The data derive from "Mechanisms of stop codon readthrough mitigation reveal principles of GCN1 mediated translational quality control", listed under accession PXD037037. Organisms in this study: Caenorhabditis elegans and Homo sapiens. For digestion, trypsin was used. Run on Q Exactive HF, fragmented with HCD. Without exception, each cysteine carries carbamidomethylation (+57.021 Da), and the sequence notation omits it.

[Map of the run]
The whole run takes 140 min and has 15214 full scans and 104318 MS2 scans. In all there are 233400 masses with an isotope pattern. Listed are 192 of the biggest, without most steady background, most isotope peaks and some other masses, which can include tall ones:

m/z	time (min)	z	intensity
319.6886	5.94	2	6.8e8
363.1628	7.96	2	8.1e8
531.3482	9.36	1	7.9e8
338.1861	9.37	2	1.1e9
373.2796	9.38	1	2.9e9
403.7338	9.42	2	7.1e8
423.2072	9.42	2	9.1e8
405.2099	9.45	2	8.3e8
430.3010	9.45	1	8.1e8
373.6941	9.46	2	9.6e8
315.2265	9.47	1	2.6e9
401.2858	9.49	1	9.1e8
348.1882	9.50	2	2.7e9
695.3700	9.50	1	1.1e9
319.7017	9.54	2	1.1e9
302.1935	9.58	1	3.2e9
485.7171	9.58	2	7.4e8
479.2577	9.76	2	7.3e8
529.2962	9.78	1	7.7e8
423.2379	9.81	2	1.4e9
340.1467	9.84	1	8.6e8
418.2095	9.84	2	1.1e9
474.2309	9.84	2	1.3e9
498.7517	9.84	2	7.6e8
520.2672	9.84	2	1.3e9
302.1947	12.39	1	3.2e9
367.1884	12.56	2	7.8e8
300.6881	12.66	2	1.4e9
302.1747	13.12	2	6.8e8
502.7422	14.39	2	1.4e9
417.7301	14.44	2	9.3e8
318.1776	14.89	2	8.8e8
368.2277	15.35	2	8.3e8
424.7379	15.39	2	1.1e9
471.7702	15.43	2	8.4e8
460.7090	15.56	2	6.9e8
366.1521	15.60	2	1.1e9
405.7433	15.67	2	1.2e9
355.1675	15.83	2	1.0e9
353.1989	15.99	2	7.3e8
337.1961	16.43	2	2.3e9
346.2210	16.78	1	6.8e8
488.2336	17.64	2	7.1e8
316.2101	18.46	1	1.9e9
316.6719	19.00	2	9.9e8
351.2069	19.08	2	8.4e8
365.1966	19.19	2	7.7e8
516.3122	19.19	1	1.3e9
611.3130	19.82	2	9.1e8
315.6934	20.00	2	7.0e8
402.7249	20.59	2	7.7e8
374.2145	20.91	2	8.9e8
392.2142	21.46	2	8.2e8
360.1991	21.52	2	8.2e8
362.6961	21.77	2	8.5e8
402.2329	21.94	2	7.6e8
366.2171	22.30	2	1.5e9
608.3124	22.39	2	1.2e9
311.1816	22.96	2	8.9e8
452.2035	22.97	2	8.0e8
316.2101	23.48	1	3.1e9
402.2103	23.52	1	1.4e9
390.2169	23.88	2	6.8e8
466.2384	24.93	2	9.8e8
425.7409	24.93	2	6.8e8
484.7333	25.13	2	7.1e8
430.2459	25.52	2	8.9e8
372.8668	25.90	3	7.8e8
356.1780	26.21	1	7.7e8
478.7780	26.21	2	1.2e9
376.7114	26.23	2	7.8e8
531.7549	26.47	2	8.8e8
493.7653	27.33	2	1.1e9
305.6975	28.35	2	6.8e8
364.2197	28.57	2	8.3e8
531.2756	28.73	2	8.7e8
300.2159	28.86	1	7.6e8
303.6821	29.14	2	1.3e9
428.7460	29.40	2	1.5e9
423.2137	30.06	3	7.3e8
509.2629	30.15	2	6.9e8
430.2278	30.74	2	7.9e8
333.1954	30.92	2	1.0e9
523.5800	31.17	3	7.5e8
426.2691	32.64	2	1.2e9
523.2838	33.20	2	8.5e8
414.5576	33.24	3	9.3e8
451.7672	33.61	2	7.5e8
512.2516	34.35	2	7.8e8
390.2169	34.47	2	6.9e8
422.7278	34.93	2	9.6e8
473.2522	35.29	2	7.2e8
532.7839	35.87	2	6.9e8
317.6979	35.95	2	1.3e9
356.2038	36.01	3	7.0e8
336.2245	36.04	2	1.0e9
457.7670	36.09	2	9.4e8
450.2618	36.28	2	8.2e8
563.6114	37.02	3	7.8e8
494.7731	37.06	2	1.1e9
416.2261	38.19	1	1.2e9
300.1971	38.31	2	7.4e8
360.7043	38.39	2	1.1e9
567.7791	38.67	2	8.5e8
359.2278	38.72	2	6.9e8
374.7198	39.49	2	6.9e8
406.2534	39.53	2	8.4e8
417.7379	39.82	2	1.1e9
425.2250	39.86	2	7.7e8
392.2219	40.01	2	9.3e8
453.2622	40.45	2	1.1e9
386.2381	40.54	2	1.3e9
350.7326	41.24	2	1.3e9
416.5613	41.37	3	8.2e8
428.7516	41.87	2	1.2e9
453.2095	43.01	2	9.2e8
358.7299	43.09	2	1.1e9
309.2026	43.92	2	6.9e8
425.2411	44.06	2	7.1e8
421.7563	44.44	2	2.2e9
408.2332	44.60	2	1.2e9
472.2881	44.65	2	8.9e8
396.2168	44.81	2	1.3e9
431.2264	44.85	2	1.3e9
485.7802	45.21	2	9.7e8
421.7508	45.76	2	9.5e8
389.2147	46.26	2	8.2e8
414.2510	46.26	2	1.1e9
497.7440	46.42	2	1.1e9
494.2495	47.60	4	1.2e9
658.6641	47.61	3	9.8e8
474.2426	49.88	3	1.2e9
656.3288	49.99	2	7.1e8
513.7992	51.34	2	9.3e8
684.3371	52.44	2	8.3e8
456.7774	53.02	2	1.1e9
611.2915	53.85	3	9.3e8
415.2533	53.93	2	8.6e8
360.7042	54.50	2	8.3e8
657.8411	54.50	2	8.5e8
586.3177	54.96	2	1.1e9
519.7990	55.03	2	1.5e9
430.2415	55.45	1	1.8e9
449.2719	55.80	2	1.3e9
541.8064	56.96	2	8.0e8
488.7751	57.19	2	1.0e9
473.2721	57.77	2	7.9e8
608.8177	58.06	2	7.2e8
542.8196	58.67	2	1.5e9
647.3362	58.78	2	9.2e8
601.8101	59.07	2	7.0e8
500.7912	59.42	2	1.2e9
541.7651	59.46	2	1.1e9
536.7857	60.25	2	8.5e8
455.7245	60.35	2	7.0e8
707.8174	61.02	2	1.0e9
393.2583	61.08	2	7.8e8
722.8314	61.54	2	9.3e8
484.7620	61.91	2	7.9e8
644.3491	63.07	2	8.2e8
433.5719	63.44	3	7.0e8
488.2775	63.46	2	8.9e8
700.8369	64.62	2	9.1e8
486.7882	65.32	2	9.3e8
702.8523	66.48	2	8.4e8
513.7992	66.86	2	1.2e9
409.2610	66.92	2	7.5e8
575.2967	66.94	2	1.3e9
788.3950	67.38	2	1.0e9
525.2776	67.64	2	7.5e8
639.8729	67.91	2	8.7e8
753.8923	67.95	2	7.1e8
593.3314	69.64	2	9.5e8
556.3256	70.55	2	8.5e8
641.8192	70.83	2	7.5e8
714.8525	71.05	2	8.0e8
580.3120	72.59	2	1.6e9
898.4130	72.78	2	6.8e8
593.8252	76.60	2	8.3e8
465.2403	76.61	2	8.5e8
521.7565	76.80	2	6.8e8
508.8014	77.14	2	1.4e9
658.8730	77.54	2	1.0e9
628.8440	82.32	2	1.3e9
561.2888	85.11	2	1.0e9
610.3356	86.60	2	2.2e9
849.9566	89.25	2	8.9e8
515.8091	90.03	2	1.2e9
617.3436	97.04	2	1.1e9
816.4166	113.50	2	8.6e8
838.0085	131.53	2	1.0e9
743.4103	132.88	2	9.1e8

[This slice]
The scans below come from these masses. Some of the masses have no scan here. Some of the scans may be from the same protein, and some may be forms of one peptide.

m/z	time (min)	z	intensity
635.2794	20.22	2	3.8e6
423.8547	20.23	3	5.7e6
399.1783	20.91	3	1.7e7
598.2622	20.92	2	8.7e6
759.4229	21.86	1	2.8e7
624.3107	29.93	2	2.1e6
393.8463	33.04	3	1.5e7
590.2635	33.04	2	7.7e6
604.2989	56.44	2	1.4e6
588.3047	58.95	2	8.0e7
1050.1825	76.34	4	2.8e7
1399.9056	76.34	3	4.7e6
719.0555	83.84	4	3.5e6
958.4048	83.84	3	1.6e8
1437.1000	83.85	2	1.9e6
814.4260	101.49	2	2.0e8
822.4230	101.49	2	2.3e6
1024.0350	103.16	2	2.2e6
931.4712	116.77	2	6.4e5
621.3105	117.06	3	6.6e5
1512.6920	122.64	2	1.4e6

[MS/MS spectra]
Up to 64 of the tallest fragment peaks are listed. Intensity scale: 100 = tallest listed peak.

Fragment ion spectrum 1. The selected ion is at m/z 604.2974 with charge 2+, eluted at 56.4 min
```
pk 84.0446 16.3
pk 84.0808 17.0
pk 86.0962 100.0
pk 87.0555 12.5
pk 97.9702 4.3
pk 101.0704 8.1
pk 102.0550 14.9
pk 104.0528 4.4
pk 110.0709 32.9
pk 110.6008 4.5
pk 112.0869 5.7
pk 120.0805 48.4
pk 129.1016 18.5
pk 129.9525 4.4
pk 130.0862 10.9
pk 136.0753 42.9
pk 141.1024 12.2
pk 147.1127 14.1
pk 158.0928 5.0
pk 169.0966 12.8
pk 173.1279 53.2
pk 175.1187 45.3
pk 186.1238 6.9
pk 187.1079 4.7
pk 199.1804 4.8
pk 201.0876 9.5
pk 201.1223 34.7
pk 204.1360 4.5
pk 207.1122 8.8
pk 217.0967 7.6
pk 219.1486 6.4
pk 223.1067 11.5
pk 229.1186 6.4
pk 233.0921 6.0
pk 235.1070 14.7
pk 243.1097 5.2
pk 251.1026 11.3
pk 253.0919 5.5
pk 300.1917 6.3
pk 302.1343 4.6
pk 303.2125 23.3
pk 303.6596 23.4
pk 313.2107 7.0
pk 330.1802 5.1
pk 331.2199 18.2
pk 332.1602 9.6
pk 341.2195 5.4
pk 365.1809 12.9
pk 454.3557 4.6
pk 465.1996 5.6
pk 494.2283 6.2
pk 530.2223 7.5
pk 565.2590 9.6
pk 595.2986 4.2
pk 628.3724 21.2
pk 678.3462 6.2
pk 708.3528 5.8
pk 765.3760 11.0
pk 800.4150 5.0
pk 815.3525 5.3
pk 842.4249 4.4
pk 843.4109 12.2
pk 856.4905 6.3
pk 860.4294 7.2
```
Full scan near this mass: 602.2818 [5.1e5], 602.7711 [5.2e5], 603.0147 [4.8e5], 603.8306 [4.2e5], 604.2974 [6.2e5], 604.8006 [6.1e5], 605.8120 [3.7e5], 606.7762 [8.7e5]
Fragment ions: y1 = 147.11, y2 = 365.18, y3 = 494.23, y4 = 565.26, y5 = 678.35, y6 = 765.38, b2 = 201.12, b8 = 843.41, y1-H2O = 129.10, y1-NH3 = 130.09, a2 = 173.13, p-H2O++ = 595.30, imm E-H2O = 84.04, imm K-NH3 = 84.08, imm L/I = 86.10, imm N = 87.06, imm Q = 101.07, imm E = 102.06
Peptide: SLNQSLAEW(diox)K [high, 90%]
From: Sodium/potassium-transporting ATPase subunit beta-3 (ATP1B3, P54709, Homo sapiens)

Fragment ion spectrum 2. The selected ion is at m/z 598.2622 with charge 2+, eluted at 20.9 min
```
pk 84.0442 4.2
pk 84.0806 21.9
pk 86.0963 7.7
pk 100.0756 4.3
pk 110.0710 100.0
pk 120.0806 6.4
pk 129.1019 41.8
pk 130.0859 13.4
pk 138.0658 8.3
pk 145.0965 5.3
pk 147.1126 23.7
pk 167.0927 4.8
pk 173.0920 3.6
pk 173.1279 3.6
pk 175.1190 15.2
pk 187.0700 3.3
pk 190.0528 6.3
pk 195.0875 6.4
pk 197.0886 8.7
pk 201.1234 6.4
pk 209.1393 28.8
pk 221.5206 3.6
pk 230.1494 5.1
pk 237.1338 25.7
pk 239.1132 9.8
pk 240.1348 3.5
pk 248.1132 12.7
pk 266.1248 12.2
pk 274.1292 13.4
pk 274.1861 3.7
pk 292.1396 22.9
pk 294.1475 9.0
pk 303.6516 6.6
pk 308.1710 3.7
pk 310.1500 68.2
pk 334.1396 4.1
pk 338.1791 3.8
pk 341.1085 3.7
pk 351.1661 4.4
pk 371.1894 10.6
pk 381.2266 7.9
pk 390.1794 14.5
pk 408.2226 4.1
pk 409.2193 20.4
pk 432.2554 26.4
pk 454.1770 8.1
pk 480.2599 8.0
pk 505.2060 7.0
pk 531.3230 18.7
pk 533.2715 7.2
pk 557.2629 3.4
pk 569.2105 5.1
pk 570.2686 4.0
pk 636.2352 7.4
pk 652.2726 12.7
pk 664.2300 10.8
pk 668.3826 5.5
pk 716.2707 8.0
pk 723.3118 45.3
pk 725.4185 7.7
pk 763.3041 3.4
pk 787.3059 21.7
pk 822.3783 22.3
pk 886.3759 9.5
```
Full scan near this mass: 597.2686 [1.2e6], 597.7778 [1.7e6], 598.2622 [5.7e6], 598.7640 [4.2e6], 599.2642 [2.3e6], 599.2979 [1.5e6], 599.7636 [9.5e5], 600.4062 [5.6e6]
Fragment ions: y1 = 147.11, y2 = 294.15, y3 = 454.18, y4 = 569.21, y5 = 716.27, y6 = 787.31, y7 = 886.38, b2 = 173.09, b3 = 310.15, b4 = 409.22, b5 = 480.26, y1-H2O = 129.10, y1-NH3 = 130.09, y2-CH4SO = 230.15, y3-CH4SO = 390.18, y4-CH4SO = 505.21, y5-CH4SO = 652.27, y6-CH4SO = 723.31, y7-CH4SO = 822.38, b3-H2O = 292.14, a2 = 145.10, a4 = 381.23, internal HVA = 308.17, internal AFD = 334.14, internal THV = 338.18, imm K-NH3 = 84.08, imm H = 110.07, imm F = 120.08
Peptide: ATHVAFDCM(ox)K [very high, 99%]
From: 1-acyl-sn-glycerol-3-phosphate acyltransferase epsilon (AGPAT5, Q9NUQ2, Homo sapiens)

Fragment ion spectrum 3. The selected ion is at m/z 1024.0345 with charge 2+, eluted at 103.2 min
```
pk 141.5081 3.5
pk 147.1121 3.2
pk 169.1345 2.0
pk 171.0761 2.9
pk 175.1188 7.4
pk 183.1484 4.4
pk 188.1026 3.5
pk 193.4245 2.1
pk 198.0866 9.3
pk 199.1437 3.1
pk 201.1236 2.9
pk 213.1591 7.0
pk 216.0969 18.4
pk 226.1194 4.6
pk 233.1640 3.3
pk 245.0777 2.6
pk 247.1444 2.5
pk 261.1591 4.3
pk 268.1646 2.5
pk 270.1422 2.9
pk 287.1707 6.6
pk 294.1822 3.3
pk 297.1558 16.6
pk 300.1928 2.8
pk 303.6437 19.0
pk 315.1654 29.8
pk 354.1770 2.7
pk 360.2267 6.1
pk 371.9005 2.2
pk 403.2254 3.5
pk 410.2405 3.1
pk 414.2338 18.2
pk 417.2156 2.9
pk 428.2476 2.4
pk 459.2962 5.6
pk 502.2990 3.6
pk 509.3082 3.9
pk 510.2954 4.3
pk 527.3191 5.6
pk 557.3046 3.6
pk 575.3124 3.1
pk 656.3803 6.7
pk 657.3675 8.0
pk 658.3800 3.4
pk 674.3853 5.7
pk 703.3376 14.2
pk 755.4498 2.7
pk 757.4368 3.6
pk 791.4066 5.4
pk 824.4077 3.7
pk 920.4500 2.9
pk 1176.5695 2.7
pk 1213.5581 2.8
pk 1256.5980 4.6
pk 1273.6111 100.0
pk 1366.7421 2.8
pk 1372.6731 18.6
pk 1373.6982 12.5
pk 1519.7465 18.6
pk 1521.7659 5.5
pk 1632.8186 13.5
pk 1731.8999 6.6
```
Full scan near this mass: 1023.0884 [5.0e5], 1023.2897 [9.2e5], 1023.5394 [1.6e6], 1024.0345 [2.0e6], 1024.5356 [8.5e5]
Fragment ions: y1 = 147.11, y2 = 294.18, y12 = 1519.75, y13 = 1632.82, y14 = 1731.90, b3 = 315.17, b4 = 414.23, b5 = 527.32, b3-H2O = 297.16, b5-H2O = 509.31, b5-NH3 = 510.30, a3 = 287.17, internal SQVI = 428.25
Peptide: VSQVIMEKSTMLYNKFK with an M+1 precursor [moderate, 75%]
From: PC4 and SFRS1-interacting protein (PSIP1, O75475, Homo sapiens), if the peptide is right

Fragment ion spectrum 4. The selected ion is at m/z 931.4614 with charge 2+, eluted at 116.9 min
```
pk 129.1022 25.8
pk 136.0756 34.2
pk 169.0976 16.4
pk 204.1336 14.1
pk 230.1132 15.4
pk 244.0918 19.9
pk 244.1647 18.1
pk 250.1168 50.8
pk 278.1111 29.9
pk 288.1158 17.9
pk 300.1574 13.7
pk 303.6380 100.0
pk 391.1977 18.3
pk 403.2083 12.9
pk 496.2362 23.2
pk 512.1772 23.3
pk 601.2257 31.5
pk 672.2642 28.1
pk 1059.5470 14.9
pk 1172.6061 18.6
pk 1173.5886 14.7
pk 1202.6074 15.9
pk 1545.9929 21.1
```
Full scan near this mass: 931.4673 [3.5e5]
Fragment ions: y2 = 204.13, y4 = 496.24, y10 = 1172.61, b2 = 278.11, b3 = 391.20, y1-H2O = 129.10, a2 = 250.12, imm Y = 136.08
Peptide: NYLDAIYDVTVVYEGK [high, 90%]
From: 1-acyl-sn-glycerol-3-phosphate acyltransferase epsilon (AGPAT5, Q9NUQ2, Homo sapiens)

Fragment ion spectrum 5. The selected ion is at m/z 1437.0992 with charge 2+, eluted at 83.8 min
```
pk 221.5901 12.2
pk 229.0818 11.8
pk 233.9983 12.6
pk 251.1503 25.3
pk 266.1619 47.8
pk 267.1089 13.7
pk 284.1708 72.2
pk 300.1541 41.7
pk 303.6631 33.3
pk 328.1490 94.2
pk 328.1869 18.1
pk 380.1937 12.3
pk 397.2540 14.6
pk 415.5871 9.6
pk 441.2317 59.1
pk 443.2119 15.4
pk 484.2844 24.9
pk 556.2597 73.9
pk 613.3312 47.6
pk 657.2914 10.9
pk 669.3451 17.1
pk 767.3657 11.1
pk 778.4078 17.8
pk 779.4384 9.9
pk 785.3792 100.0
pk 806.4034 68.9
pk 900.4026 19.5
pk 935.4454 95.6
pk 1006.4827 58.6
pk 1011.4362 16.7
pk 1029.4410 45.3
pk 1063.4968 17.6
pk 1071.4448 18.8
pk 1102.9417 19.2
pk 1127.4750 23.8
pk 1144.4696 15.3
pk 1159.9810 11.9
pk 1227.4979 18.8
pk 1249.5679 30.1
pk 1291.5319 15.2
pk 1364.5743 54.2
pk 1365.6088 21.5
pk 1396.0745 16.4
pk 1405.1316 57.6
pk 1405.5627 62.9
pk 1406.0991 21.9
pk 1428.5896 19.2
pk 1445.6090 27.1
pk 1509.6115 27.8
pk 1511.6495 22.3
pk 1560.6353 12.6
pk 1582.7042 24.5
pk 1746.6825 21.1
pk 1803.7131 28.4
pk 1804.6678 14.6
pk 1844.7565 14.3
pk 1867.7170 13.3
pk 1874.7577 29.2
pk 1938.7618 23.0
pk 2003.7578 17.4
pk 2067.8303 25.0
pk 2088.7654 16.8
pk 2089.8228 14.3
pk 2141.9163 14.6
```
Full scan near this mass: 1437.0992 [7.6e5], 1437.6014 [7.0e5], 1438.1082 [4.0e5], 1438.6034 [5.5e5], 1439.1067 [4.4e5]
Fragment ions: y2 = 284.17, y3 = 397.25, y4 = 484.28, y5 = 613.33, y7 = 785.38, y8 = 900.40, y9 = 1029.44, y10 = 1144.47, y13 = 1509.61, y17 = 1867.72, y18 = 1938.76, y19 = 2067.83, y20++ = 1102.94, b2 = 229.08, b3 = 328.15, b4 = 441.23, b5 = 556.26, b6 = 669.35, b7 = 806.40, b8 = 935.45, b9 = 1006.48, b10 = 1063.50, b12 = 1249.57, b13 = 1364.57, b14 = 1511.65, b15 = 1582.70, b17 = 1844.76, y2-H2O = 266.16, y7-H2O = 767.37, y9-H2O = 1011.44, y13-CH4SO = 1445.61, y14-CH4SO = 1560.64, y18-CH4SO = 1874.76, a3 = 300.15, a7 = 778.41, p-NH3++ = 1428.59, internal LH = 251.15, internal HE = 267.11, internal DVL = 328.19, internal LHE = 380.19, internal DVLD = 443.21
Peptide: (ac)-ADVLDLHEAGGEDFAM(ox)DEDGDESIHK [very high, 99%]
From: RNA-binding protein 8A (RBM8A, Q9Y5S9, Homo sapiens)

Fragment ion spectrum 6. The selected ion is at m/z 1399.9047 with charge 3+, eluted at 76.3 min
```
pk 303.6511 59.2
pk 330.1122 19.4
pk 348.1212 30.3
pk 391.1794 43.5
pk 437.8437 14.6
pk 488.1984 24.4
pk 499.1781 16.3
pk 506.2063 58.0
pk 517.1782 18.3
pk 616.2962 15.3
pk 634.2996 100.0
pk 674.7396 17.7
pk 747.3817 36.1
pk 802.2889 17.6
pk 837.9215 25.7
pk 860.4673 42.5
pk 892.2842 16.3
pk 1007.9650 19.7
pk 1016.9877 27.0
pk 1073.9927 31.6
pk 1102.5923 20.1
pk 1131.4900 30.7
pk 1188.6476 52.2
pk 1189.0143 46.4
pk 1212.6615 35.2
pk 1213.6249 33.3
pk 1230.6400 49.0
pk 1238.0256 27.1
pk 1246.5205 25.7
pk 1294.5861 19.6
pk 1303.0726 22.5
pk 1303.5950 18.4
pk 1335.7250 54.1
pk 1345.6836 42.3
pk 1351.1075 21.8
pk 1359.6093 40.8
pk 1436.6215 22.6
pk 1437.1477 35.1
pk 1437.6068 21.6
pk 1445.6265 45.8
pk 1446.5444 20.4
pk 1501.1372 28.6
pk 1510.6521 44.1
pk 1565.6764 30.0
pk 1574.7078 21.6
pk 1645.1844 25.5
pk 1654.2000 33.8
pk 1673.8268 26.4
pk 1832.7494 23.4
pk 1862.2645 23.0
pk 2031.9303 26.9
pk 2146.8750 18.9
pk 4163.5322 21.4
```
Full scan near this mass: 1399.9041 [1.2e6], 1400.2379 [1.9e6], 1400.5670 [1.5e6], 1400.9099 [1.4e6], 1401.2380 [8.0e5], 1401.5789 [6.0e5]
Fragment ions: y3 = 391.18, y4 = 506.21, y5 = 634.30, y6 = 747.38, y7 = 860.47, y9 = 1102.59, y10 = 1230.64, y11 = 1345.68, y14 = 1673.83, y17 = 2031.93, y18++ = 1073.99, y19++ = 1131.49, y20++ = 1189.01, y21++ = 1246.52, y22++ = 1303.07, y23++ = 1359.61, y25++ = 1445.63, y33++ = 1832.75, b3 = 348.12, b9 = 892.28, y4-H2O = 488.20, y5-H2O = 616.30, y10-NH3 = 1213.62, y17-NH3++ = 1007.97, y21-NH3++ = 1238.03, y23-NH3++ = 1351.11, y25-H2O++ = 1436.62, y26-H2O++ = 1501.14, y27-H2O++ = 1565.68, y29-NH3++ = 1645.18, b3-H2O = 330.11
Peptide: MESEGGADDSAEEGDLLDDDDNEDRGDDQLELIKDDEK [very high, 99%]
From: Heterogeneous nuclear ribonucleoproteins C1/C2 (HNRNPC, P07910, Homo sapiens)

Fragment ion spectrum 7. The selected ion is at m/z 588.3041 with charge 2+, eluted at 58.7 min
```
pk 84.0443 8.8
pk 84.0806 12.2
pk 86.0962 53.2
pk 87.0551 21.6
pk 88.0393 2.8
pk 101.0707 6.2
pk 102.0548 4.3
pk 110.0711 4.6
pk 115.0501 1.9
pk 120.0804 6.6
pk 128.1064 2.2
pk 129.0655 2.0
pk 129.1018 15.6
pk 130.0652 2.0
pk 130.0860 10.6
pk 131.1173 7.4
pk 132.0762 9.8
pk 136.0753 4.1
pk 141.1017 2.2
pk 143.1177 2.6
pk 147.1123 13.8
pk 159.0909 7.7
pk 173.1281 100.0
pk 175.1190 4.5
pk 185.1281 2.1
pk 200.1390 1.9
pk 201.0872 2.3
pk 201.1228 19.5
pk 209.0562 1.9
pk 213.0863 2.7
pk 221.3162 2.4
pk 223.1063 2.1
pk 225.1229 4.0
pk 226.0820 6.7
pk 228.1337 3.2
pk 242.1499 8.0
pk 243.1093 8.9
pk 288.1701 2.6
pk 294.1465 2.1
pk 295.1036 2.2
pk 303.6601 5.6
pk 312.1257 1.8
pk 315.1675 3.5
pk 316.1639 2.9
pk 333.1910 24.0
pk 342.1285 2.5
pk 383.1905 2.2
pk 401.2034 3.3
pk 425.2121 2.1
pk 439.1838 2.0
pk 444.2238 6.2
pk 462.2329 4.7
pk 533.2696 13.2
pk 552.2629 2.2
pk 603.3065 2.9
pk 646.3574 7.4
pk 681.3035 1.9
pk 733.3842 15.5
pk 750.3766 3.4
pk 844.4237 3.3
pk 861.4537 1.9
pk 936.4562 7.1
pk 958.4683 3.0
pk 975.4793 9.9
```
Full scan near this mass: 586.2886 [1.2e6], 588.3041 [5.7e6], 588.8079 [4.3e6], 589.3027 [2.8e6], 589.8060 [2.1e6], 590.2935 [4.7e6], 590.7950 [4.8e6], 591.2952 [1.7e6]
Compared with scan 1, this peptide measures about 31.99 Da lighter. Recurring here: scan 1's b2 and y1. Shifted by that mass: scan 1's y2 to 333.19, y3 to 462.23, y4 to 533.27, y5 to 646.36, y6 to 733.38.
Fragment ions: y1 = 147.11, y2 = 333.19, y3 = 462.23, y4 = 533.27, y5 = 646.36, y6 = 733.38, y8 = 975.48, b2 = 201.12, b3 = 315.17, y1-H2O = 129.10, y1-NH3 = 130.09, y2-NH3 = 316.16, y3-H2O = 444.22, y7-NH3 = 844.42, y8-NH3 = 958.47, b4-H2O = 425.21, a2 = 173.13, internal LA = 185.13, internal LN-CO = 200.14, internal AE = 201.09, internal LN = 228.13, internal NQ = 243.11, internal SLAE = 401.20, imm E-H2O = 84.04, imm K-NH3 = 84.08, imm L/I = 86.10, imm N = 87.06, imm Q = 101.07, imm E = 102.05, imm W = 159.09
Peptide: SLNQSLAEWK [very high, 99%]
From: Sodium/potassium-transporting ATPase subunit beta-3 (ATP1B3, P54709, Homo sapiens)

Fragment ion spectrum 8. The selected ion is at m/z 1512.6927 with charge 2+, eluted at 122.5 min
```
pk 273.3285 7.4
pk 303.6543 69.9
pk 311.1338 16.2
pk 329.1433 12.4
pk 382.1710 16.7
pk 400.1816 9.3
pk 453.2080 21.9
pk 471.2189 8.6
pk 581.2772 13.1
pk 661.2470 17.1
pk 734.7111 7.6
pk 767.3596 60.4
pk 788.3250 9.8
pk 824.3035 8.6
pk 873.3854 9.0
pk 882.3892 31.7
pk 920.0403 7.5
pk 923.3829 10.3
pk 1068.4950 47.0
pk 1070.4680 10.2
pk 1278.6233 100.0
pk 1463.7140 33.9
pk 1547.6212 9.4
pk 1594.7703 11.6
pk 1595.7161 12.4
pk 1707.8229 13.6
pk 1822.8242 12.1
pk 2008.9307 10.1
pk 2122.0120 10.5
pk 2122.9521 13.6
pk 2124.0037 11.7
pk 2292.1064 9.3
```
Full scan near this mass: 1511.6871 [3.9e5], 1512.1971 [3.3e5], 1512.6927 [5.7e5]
Fragment ions: y4 = 581.28, y5 = 767.36, y6 = 882.39, y8 = 1068.50, y10 = 1278.62, y12 = 1463.71, y13 = 1594.77, y14 = 1707.82, y18 = 2122.01, y20 = 2292.11, b3 = 329.14, b4 = 400.18, b5 = 471.22, b8 = 788.33, b3-H2O = 311.13, b4-H2O = 382.17, b5-H2O = 453.21, b21-H2O = 2122.95, b21-NH3 = 2124.00
Peptide: EAQAAMEGLNGQDLMGQPISVDWCFVR with an M+2 precursor [low, 50%]; or EAQAAMEGLN(deam)GQDLMGQPISVDWCFVR with an M+1 precursor [very low, 35%]; or EAQAAMEGLNGQ(deam)DLMGQPISVDWCFVR with an M+1 precursor [very low, 15%]
Either deamidation, or the instrument picked a heavier isotope.
From: RNA-binding protein 8A (RBM8A, Q9Y5S9, Homo sapiens)

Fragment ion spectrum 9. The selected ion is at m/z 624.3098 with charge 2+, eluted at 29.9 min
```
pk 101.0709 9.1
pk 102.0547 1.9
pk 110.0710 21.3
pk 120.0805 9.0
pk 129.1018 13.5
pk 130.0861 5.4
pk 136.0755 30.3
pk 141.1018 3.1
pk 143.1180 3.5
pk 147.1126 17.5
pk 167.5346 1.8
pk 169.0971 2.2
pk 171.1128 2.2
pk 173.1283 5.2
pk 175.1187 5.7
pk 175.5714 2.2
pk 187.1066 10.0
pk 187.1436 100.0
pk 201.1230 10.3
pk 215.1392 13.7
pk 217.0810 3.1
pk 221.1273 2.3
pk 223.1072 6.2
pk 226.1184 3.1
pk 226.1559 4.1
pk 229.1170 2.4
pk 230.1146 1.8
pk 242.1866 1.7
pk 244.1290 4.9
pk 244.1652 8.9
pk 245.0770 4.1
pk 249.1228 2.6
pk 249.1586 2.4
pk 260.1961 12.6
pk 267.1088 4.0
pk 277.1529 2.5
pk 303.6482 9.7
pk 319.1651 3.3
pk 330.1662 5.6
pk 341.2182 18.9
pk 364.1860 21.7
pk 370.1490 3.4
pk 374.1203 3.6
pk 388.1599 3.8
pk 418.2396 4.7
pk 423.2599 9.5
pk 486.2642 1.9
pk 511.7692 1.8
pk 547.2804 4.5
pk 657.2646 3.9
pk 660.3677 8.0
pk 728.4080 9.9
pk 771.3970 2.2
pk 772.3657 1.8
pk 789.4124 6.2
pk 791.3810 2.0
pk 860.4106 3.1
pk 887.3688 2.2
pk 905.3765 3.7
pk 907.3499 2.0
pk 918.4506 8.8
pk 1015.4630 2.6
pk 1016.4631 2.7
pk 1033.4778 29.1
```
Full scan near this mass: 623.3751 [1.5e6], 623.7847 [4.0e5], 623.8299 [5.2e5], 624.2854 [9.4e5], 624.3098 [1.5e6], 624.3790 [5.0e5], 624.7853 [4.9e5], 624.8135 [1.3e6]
Fragment ions: y1 = 147.11, y3 = 418.24, y4 = 547.28, y5 = 660.37, y6 = 789.41, y7 = 918.45, y8 = 1033.48, b2 = 215.14, b3 = 330.17, y1-H2O = 129.10, y1-NH3 = 130.09, y2-H2O = 244.13, y6-H2O = 771.40, y8-H2O = 1015.46, y8-NH3 = 1016.46, a2 = 187.14, internal ID-CO = 201.12, internal DE-CO = 217.08, internal ID = 229.12, internal DE = 245.08, internal DEE = 374.12, imm E = 102.05
Peptide: TIDEELERDK [very high, 99%]
From: Thioredoxin-related transmembrane protein 2 (TMX2, Q9Y320, Homo sapiens)

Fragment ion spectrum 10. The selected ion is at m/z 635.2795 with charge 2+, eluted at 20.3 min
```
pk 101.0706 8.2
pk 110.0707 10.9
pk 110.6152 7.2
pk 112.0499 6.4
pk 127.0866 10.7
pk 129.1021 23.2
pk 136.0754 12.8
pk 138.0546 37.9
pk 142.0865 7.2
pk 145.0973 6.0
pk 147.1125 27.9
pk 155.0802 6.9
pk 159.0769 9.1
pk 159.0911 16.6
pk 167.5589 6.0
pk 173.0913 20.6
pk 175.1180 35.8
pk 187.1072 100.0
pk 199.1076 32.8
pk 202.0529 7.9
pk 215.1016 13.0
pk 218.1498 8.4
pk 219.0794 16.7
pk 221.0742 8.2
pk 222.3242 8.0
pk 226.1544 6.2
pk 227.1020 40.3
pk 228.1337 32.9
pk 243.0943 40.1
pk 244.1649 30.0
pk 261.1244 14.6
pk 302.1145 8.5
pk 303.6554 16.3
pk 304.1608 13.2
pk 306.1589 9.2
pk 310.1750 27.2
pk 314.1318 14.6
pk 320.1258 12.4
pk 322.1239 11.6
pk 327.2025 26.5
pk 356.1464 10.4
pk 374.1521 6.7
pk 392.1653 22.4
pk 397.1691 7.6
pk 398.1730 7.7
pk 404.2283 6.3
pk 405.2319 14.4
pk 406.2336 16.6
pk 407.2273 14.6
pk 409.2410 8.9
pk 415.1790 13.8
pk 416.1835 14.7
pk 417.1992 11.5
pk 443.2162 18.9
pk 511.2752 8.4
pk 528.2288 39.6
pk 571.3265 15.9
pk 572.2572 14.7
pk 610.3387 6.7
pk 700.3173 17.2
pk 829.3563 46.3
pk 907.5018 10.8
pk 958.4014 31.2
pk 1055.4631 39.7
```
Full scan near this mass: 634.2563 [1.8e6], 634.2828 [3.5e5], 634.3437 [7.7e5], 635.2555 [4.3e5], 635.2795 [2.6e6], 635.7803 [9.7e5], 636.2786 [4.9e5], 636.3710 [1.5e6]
Fragment ions: y1 = 175.12, y2 = 306.16, y3 = 443.22, y4 = 572.26, y5 = 700.32, y6 = 829.36, y6++ = 415.18, y7 = 958.40, y8 = 1055.46, y8++ = 528.23, b2 = 215.10, a2 = 187.11, internal PEE = 356.15, imm Q = 101.07, imm H = 110.07
Peptide: DVPEEQEHMR [very high, 99%]
From: 1-acyl-sn-glycerol-3-phosphate acyltransferase epsilon (AGPAT5, Q9NUQ2, Homo sapiens)

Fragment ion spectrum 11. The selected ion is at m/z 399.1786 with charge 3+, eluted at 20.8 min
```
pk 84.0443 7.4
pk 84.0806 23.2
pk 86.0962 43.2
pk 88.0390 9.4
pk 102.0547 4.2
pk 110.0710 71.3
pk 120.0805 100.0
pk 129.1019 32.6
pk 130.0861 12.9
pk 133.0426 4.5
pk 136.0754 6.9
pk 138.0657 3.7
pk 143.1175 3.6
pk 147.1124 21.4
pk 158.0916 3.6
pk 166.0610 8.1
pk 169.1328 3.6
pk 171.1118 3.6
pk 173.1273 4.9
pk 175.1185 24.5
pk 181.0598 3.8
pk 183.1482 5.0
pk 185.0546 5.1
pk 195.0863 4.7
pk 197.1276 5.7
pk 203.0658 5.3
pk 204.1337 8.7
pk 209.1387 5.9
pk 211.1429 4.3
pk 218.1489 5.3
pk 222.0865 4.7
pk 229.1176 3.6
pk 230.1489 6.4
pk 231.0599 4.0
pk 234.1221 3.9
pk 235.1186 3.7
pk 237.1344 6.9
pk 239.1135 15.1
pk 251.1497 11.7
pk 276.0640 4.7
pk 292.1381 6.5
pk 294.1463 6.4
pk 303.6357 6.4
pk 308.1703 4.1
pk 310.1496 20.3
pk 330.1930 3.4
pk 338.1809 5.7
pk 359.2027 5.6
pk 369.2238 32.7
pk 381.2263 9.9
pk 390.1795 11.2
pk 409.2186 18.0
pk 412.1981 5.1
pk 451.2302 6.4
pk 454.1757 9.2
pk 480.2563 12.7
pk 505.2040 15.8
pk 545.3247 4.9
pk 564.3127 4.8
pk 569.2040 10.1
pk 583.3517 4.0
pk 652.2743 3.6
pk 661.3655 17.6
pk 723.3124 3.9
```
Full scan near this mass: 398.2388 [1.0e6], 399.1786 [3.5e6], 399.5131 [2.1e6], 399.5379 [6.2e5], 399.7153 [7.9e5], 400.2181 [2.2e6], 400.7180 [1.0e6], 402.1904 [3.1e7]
The same neutral mass as scan 2, in a different charge state and at about the same time. Shared peaks include that scan's b3, b4, b5, y1, y2, y3 and y4.
Fragment ions: y1 = 147.11, y2 = 294.15, y3 = 454.18, y4 = 569.20, b3 = 310.15, b4 = 409.22, b5 = 480.26, y1-H2O = 129.10, y1-NH3 = 130.09, y2-CH4SO = 230.15, y3-CH4SO = 390.18, y4-CH4SO = 505.20, y5-CH4SO = 652.27, y6-CH4SO = 723.31, b3-H2O = 292.14, a4 = 381.23, internal HVA = 308.17, internal THV = 338.18, imm K-NH3 = 84.08, imm D = 88.04, imm H = 110.07, imm F = 120.08, imm C(cam) = 133.04
Peptide: ATHVAFDCM(ox)K [very high, 99%]
From: 1-acyl-sn-glycerol-3-phosphate acyltransferase epsilon (AGPAT5, Q9NUQ2, Homo sapiens)

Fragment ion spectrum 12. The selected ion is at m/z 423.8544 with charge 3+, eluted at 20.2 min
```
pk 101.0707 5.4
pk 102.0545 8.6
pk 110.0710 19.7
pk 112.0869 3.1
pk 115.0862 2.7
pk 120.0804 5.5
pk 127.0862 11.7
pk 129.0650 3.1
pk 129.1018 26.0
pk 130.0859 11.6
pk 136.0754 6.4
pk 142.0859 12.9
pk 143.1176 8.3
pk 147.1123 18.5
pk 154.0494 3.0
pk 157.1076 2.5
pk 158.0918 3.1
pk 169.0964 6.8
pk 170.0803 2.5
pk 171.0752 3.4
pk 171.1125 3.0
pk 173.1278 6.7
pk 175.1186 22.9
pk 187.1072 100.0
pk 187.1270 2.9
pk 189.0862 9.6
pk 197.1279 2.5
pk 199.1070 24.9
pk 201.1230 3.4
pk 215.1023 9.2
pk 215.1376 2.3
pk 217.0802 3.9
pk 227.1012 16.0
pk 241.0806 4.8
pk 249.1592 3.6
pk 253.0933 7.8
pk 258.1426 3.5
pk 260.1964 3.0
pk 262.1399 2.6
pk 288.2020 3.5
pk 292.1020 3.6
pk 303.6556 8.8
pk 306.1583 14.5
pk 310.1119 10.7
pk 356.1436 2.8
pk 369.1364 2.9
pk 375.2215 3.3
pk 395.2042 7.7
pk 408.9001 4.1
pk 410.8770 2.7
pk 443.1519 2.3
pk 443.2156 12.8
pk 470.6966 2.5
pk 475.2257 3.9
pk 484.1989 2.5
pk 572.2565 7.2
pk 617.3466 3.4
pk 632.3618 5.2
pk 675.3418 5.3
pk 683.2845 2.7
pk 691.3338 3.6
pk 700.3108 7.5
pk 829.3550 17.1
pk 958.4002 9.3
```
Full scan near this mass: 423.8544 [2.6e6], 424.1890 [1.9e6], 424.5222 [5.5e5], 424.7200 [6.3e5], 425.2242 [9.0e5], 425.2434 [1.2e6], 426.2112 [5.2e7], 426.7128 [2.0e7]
Same neutral mass as scan 10, in a different charge state and at about the same time. The peaks in common include that scan's b2, y1, y2, y3, y4, y5, y6 and y7.
Fragment ions: y1 = 175.12, y2 = 306.16, y3 = 443.22, y4 = 572.26, y5 = 700.31, y6 = 829.36, y7 = 958.40, b2 = 215.10, y1-H2O = 157.11, y1-NH3 = 158.09, y5-NH3 = 683.28, y7-H2O++ = 470.70, a2 = 187.11, internal VP = 197.13, internal PE-CO = 199.11, internal PE = 227.10, internal PEE = 356.14, internal PEEQ = 484.20, imm Q = 101.07, imm E = 102.05, imm H = 110.07, imm R-NH3 = 112.09
Peptide: DVPEEQEHMR [very high, 99%]
From: 1-acyl-sn-glycerol-3-phosphate acyltransferase epsilon (AGPAT5, Q9NUQ2, Homo sapiens)

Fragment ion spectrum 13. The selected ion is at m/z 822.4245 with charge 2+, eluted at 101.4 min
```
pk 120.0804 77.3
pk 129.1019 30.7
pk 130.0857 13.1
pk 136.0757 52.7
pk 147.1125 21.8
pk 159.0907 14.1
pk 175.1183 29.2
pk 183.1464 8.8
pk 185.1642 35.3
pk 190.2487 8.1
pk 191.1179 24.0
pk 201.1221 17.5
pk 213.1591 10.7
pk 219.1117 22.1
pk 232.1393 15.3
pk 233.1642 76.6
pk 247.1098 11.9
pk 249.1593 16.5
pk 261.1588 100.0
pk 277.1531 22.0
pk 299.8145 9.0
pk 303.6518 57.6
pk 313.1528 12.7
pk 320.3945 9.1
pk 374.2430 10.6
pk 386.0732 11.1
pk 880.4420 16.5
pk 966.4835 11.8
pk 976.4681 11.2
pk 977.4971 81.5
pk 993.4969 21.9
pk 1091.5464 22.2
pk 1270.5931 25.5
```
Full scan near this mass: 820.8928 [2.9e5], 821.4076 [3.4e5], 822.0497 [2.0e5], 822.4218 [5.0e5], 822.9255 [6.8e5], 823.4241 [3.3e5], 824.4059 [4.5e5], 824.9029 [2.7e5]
Fragment ions: y1 = 175.12, y2 = 232.14, y8 = 880.44, y9 = 993.50, y11 = 1270.59, b2 = 261.16, b3 = 374.24, b8 = 966.48, y9-NH3 = 976.47, a2 = 233.16, internal IY-CO = 249.16, internal IY = 277.15, imm F = 120.08, imm Y = 136.08
Peptide: LFIYNP(ox)TTGEFLGR [low, 45%]
From: Sodium/potassium-transporting ATPase subunit beta-3 (ATP1B3, P54709, Homo sapiens), if the peptide is right

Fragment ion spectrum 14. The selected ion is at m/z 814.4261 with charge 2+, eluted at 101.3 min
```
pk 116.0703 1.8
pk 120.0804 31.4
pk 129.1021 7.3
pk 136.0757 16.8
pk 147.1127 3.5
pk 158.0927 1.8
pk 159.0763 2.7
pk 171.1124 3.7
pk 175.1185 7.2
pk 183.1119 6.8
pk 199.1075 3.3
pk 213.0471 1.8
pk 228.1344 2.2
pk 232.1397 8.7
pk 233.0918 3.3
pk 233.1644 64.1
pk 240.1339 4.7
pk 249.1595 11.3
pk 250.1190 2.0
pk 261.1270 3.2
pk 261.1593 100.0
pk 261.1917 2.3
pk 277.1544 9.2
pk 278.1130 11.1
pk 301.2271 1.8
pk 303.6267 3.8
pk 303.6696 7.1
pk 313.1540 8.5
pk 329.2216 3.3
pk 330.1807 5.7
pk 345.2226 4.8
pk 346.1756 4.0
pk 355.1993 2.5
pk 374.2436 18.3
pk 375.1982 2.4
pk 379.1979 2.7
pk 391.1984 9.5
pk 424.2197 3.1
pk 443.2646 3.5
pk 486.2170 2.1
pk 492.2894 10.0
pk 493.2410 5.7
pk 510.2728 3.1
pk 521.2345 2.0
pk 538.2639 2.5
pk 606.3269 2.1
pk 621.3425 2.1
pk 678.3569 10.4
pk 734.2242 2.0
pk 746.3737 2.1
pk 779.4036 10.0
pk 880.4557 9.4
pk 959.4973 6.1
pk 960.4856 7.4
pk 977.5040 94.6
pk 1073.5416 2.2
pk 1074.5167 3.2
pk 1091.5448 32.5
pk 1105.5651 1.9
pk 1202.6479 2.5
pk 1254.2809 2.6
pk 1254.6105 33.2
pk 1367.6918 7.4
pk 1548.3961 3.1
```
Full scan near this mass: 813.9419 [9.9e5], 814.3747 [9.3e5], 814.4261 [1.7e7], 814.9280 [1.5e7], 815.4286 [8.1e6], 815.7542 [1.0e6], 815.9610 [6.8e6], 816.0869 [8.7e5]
Fragment ions: y1 = 175.12, y2 = 232.14, y3 = 345.22, y4 = 492.29, y6 = 678.36, y7 = 779.40, y8 = 880.46, y9 = 977.50, y10 = 1091.54, y11 = 1254.61, y12 = 1367.69, b2 = 261.16, b3 = 374.24, y1-NH3 = 158.09, y9-H2O = 959.50, y9-NH3 = 960.49, y10-H2O = 1073.54, y10-NH3 = 1074.52, a2 = 233.16, internal TG = 159.08, internal LG = 171.11, internal PT = 199.11, internal IY-CO = 249.16, internal YN-CO = 250.12, internal IY = 277.15, internal YN = 278.11, internal IYN = 391.20, internal FIY = 424.22, internal PTTGE = 486.22, internal FIYN = 538.26, imm F = 120.08, imm Y = 136.08
Peptide: LFIYNPTTGEFLGR [very high, 99%]
From: Sodium/potassium-transporting ATPase subunit beta-3 (ATP1B3, P54709, Homo sapiens)

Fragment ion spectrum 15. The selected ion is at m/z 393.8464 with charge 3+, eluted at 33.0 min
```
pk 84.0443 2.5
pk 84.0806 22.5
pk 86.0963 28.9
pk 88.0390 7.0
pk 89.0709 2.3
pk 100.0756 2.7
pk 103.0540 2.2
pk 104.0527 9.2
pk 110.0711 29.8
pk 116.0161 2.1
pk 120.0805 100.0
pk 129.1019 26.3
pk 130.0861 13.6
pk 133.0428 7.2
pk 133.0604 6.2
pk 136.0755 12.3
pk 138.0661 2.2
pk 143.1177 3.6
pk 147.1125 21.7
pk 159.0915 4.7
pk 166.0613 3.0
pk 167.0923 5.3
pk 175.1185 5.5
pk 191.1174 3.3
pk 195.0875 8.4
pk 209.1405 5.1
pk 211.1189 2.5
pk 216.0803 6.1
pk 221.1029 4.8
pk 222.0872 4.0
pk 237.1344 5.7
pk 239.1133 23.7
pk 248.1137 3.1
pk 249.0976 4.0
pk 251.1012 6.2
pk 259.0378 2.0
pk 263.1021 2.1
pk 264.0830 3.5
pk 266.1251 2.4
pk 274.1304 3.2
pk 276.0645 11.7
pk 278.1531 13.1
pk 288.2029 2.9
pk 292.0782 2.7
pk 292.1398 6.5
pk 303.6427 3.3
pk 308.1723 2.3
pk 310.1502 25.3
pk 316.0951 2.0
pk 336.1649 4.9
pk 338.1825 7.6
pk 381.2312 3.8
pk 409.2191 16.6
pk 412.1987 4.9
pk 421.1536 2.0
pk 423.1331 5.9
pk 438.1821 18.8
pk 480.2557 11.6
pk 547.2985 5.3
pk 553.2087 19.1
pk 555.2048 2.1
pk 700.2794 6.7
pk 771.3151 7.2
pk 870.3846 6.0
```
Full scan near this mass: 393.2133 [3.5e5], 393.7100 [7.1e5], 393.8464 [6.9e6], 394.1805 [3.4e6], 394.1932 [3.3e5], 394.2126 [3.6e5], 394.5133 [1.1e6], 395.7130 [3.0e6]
Against scan 2, this peptide measures about 15.99 Da lighter. Shared peaks include scan 2's b3, b4, b5 and y1. Moved by the same mass: that scan's y2 to 278.15, y3 to 438.18, y4 to 553.21, y5 to 700.28, y6 to 771.32.
Fragment ions: y1 = 147.11, y2 = 278.15, y3 = 438.18, y4 = 553.21, y5 = 700.28, y6 = 771.32, y7 = 870.38, b3 = 310.15, b4 = 409.22, b5 = 480.26, y1-H2O = 129.10, y1-NH3 = 130.09, y3-NH3 = 421.15, b3-H2O = 292.14, internal HV-CO = 209.14, internal TH-CO = 211.12, internal TH-H2O = 221.10, internal HV = 237.13, internal TH = 239.11, internal FD = 263.10, internal CM-CO = 264.08, internal DC = 276.06, internal CM = 292.08, internal HVA = 308.17, internal THV = 338.18, internal FDC = 423.13, imm K-NH3 = 84.08, imm D = 88.04, imm M = 104.05, imm H = 110.07, imm F = 120.08, imm C(cam) = 133.04
Peptide: ATHVAFDCMK [very high, 99%]
From: 1-acyl-sn-glycerol-3-phosphate acyltransferase epsilon (AGPAT5, Q9NUQ2, Homo sapiens)

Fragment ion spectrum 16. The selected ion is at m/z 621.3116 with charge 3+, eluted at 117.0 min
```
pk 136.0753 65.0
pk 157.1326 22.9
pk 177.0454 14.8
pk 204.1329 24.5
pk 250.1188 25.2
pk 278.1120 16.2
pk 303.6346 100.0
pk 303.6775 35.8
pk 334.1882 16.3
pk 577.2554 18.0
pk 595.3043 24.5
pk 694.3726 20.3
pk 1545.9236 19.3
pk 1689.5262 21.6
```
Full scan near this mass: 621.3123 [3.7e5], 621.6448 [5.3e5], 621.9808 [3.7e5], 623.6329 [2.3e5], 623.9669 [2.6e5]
Fragment ions: y2 = 204.13, y5 = 595.30, y6 = 694.37, b2 = 278.11, b5 = 577.26, a2 = 250.12, imm Y = 136.08
Peptide: NYLDAIYDVTVVYEGK [high, 90%]
From: 1-acyl-sn-glycerol-3-phosphate acyltransferase epsilon (AGPAT5, Q9NUQ2, Homo sapiens)

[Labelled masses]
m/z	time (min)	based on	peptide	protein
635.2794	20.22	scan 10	DVPEEQEHMR	AGPAT5
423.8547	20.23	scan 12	DVPEEQEHMR	AGPAT5
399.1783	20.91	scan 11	ATHVAFDCM(ox)K	AGPAT5
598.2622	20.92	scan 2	ATHVAFDCM(ox)K	AGPAT5
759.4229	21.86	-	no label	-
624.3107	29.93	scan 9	TIDEELERDK	TMX2
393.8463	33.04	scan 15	ATHVAFDCMK	AGPAT5
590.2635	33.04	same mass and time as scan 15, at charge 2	ATHVAFDCMK	AGPAT5
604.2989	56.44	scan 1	SLNQSLAEW(diox)K	ATP1B3
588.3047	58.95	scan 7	SLNQSLAEWK	ATP1B3
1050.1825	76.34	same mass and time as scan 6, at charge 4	MESEGGADDSAEEGDLLDDDDNEDRGDDQLELIKDDEK	HNRNPC
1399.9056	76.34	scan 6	MESEGGADDSAEEGDLLDDDDNEDRGDDQLELIKDDEK	HNRNPC
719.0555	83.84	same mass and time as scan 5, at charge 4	(ac)-ADVLDLHEAGGEDFAM(ox)DEDGDESIHK	RBM8A
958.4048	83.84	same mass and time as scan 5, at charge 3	(ac)-ADVLDLHEAGGEDFAM(ox)DEDGDESIHK	RBM8A
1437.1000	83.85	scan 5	(ac)-ADVLDLHEAGGEDFAM(ox)DEDGDESIHK	RBM8A
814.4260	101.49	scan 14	LFIYNPTTGEFLGR	ATP1B3
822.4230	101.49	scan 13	LFIYNP(ox)TTGEFLGR (only a guess)	ATP1B3, if the peptide is right
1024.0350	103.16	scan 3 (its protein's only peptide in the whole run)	VSQVIMEKSTMLYNKFK with an M+1 precursor (uncertain)	PSIP1, if the peptide is right (rests on one peptide)
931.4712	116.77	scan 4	NYLDAIYDVTVVYEGK	AGPAT5
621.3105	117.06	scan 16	NYLDAIYDVTVVYEGK	AGPAT5
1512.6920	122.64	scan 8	EAQAAMEGLNGQDLMGQPISVDWCFVR with an M+2 precursor (uncertain)	RBM8A

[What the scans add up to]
- Scans 1, 7 and 14: 2 peptides of Sodium/potassium-transporting ATPase subunit beta-3 (ATP1B3, P54709, Homo sapiens). These scans cover residues 8-31 of its 279 residues. Scan 13 may belong here too.
- Scans 2, 4, 10, 11, 12, 15 and 16: 3 peptides of 1-acyl-sn-glycerol-3-phosphate acyltransferase epsilon (AGPAT5, Q9NUQ2, Homo sapiens). These scans cover residues 210-235 and 269-278 of its 364 residues.
- Scans 5 and 8: 2 peptides of RNA-binding protein 8A (RBM8A, Q9Y5S9, Homo sapiens). These scans cover residues 2-27 and 126-152 of its 174 residues.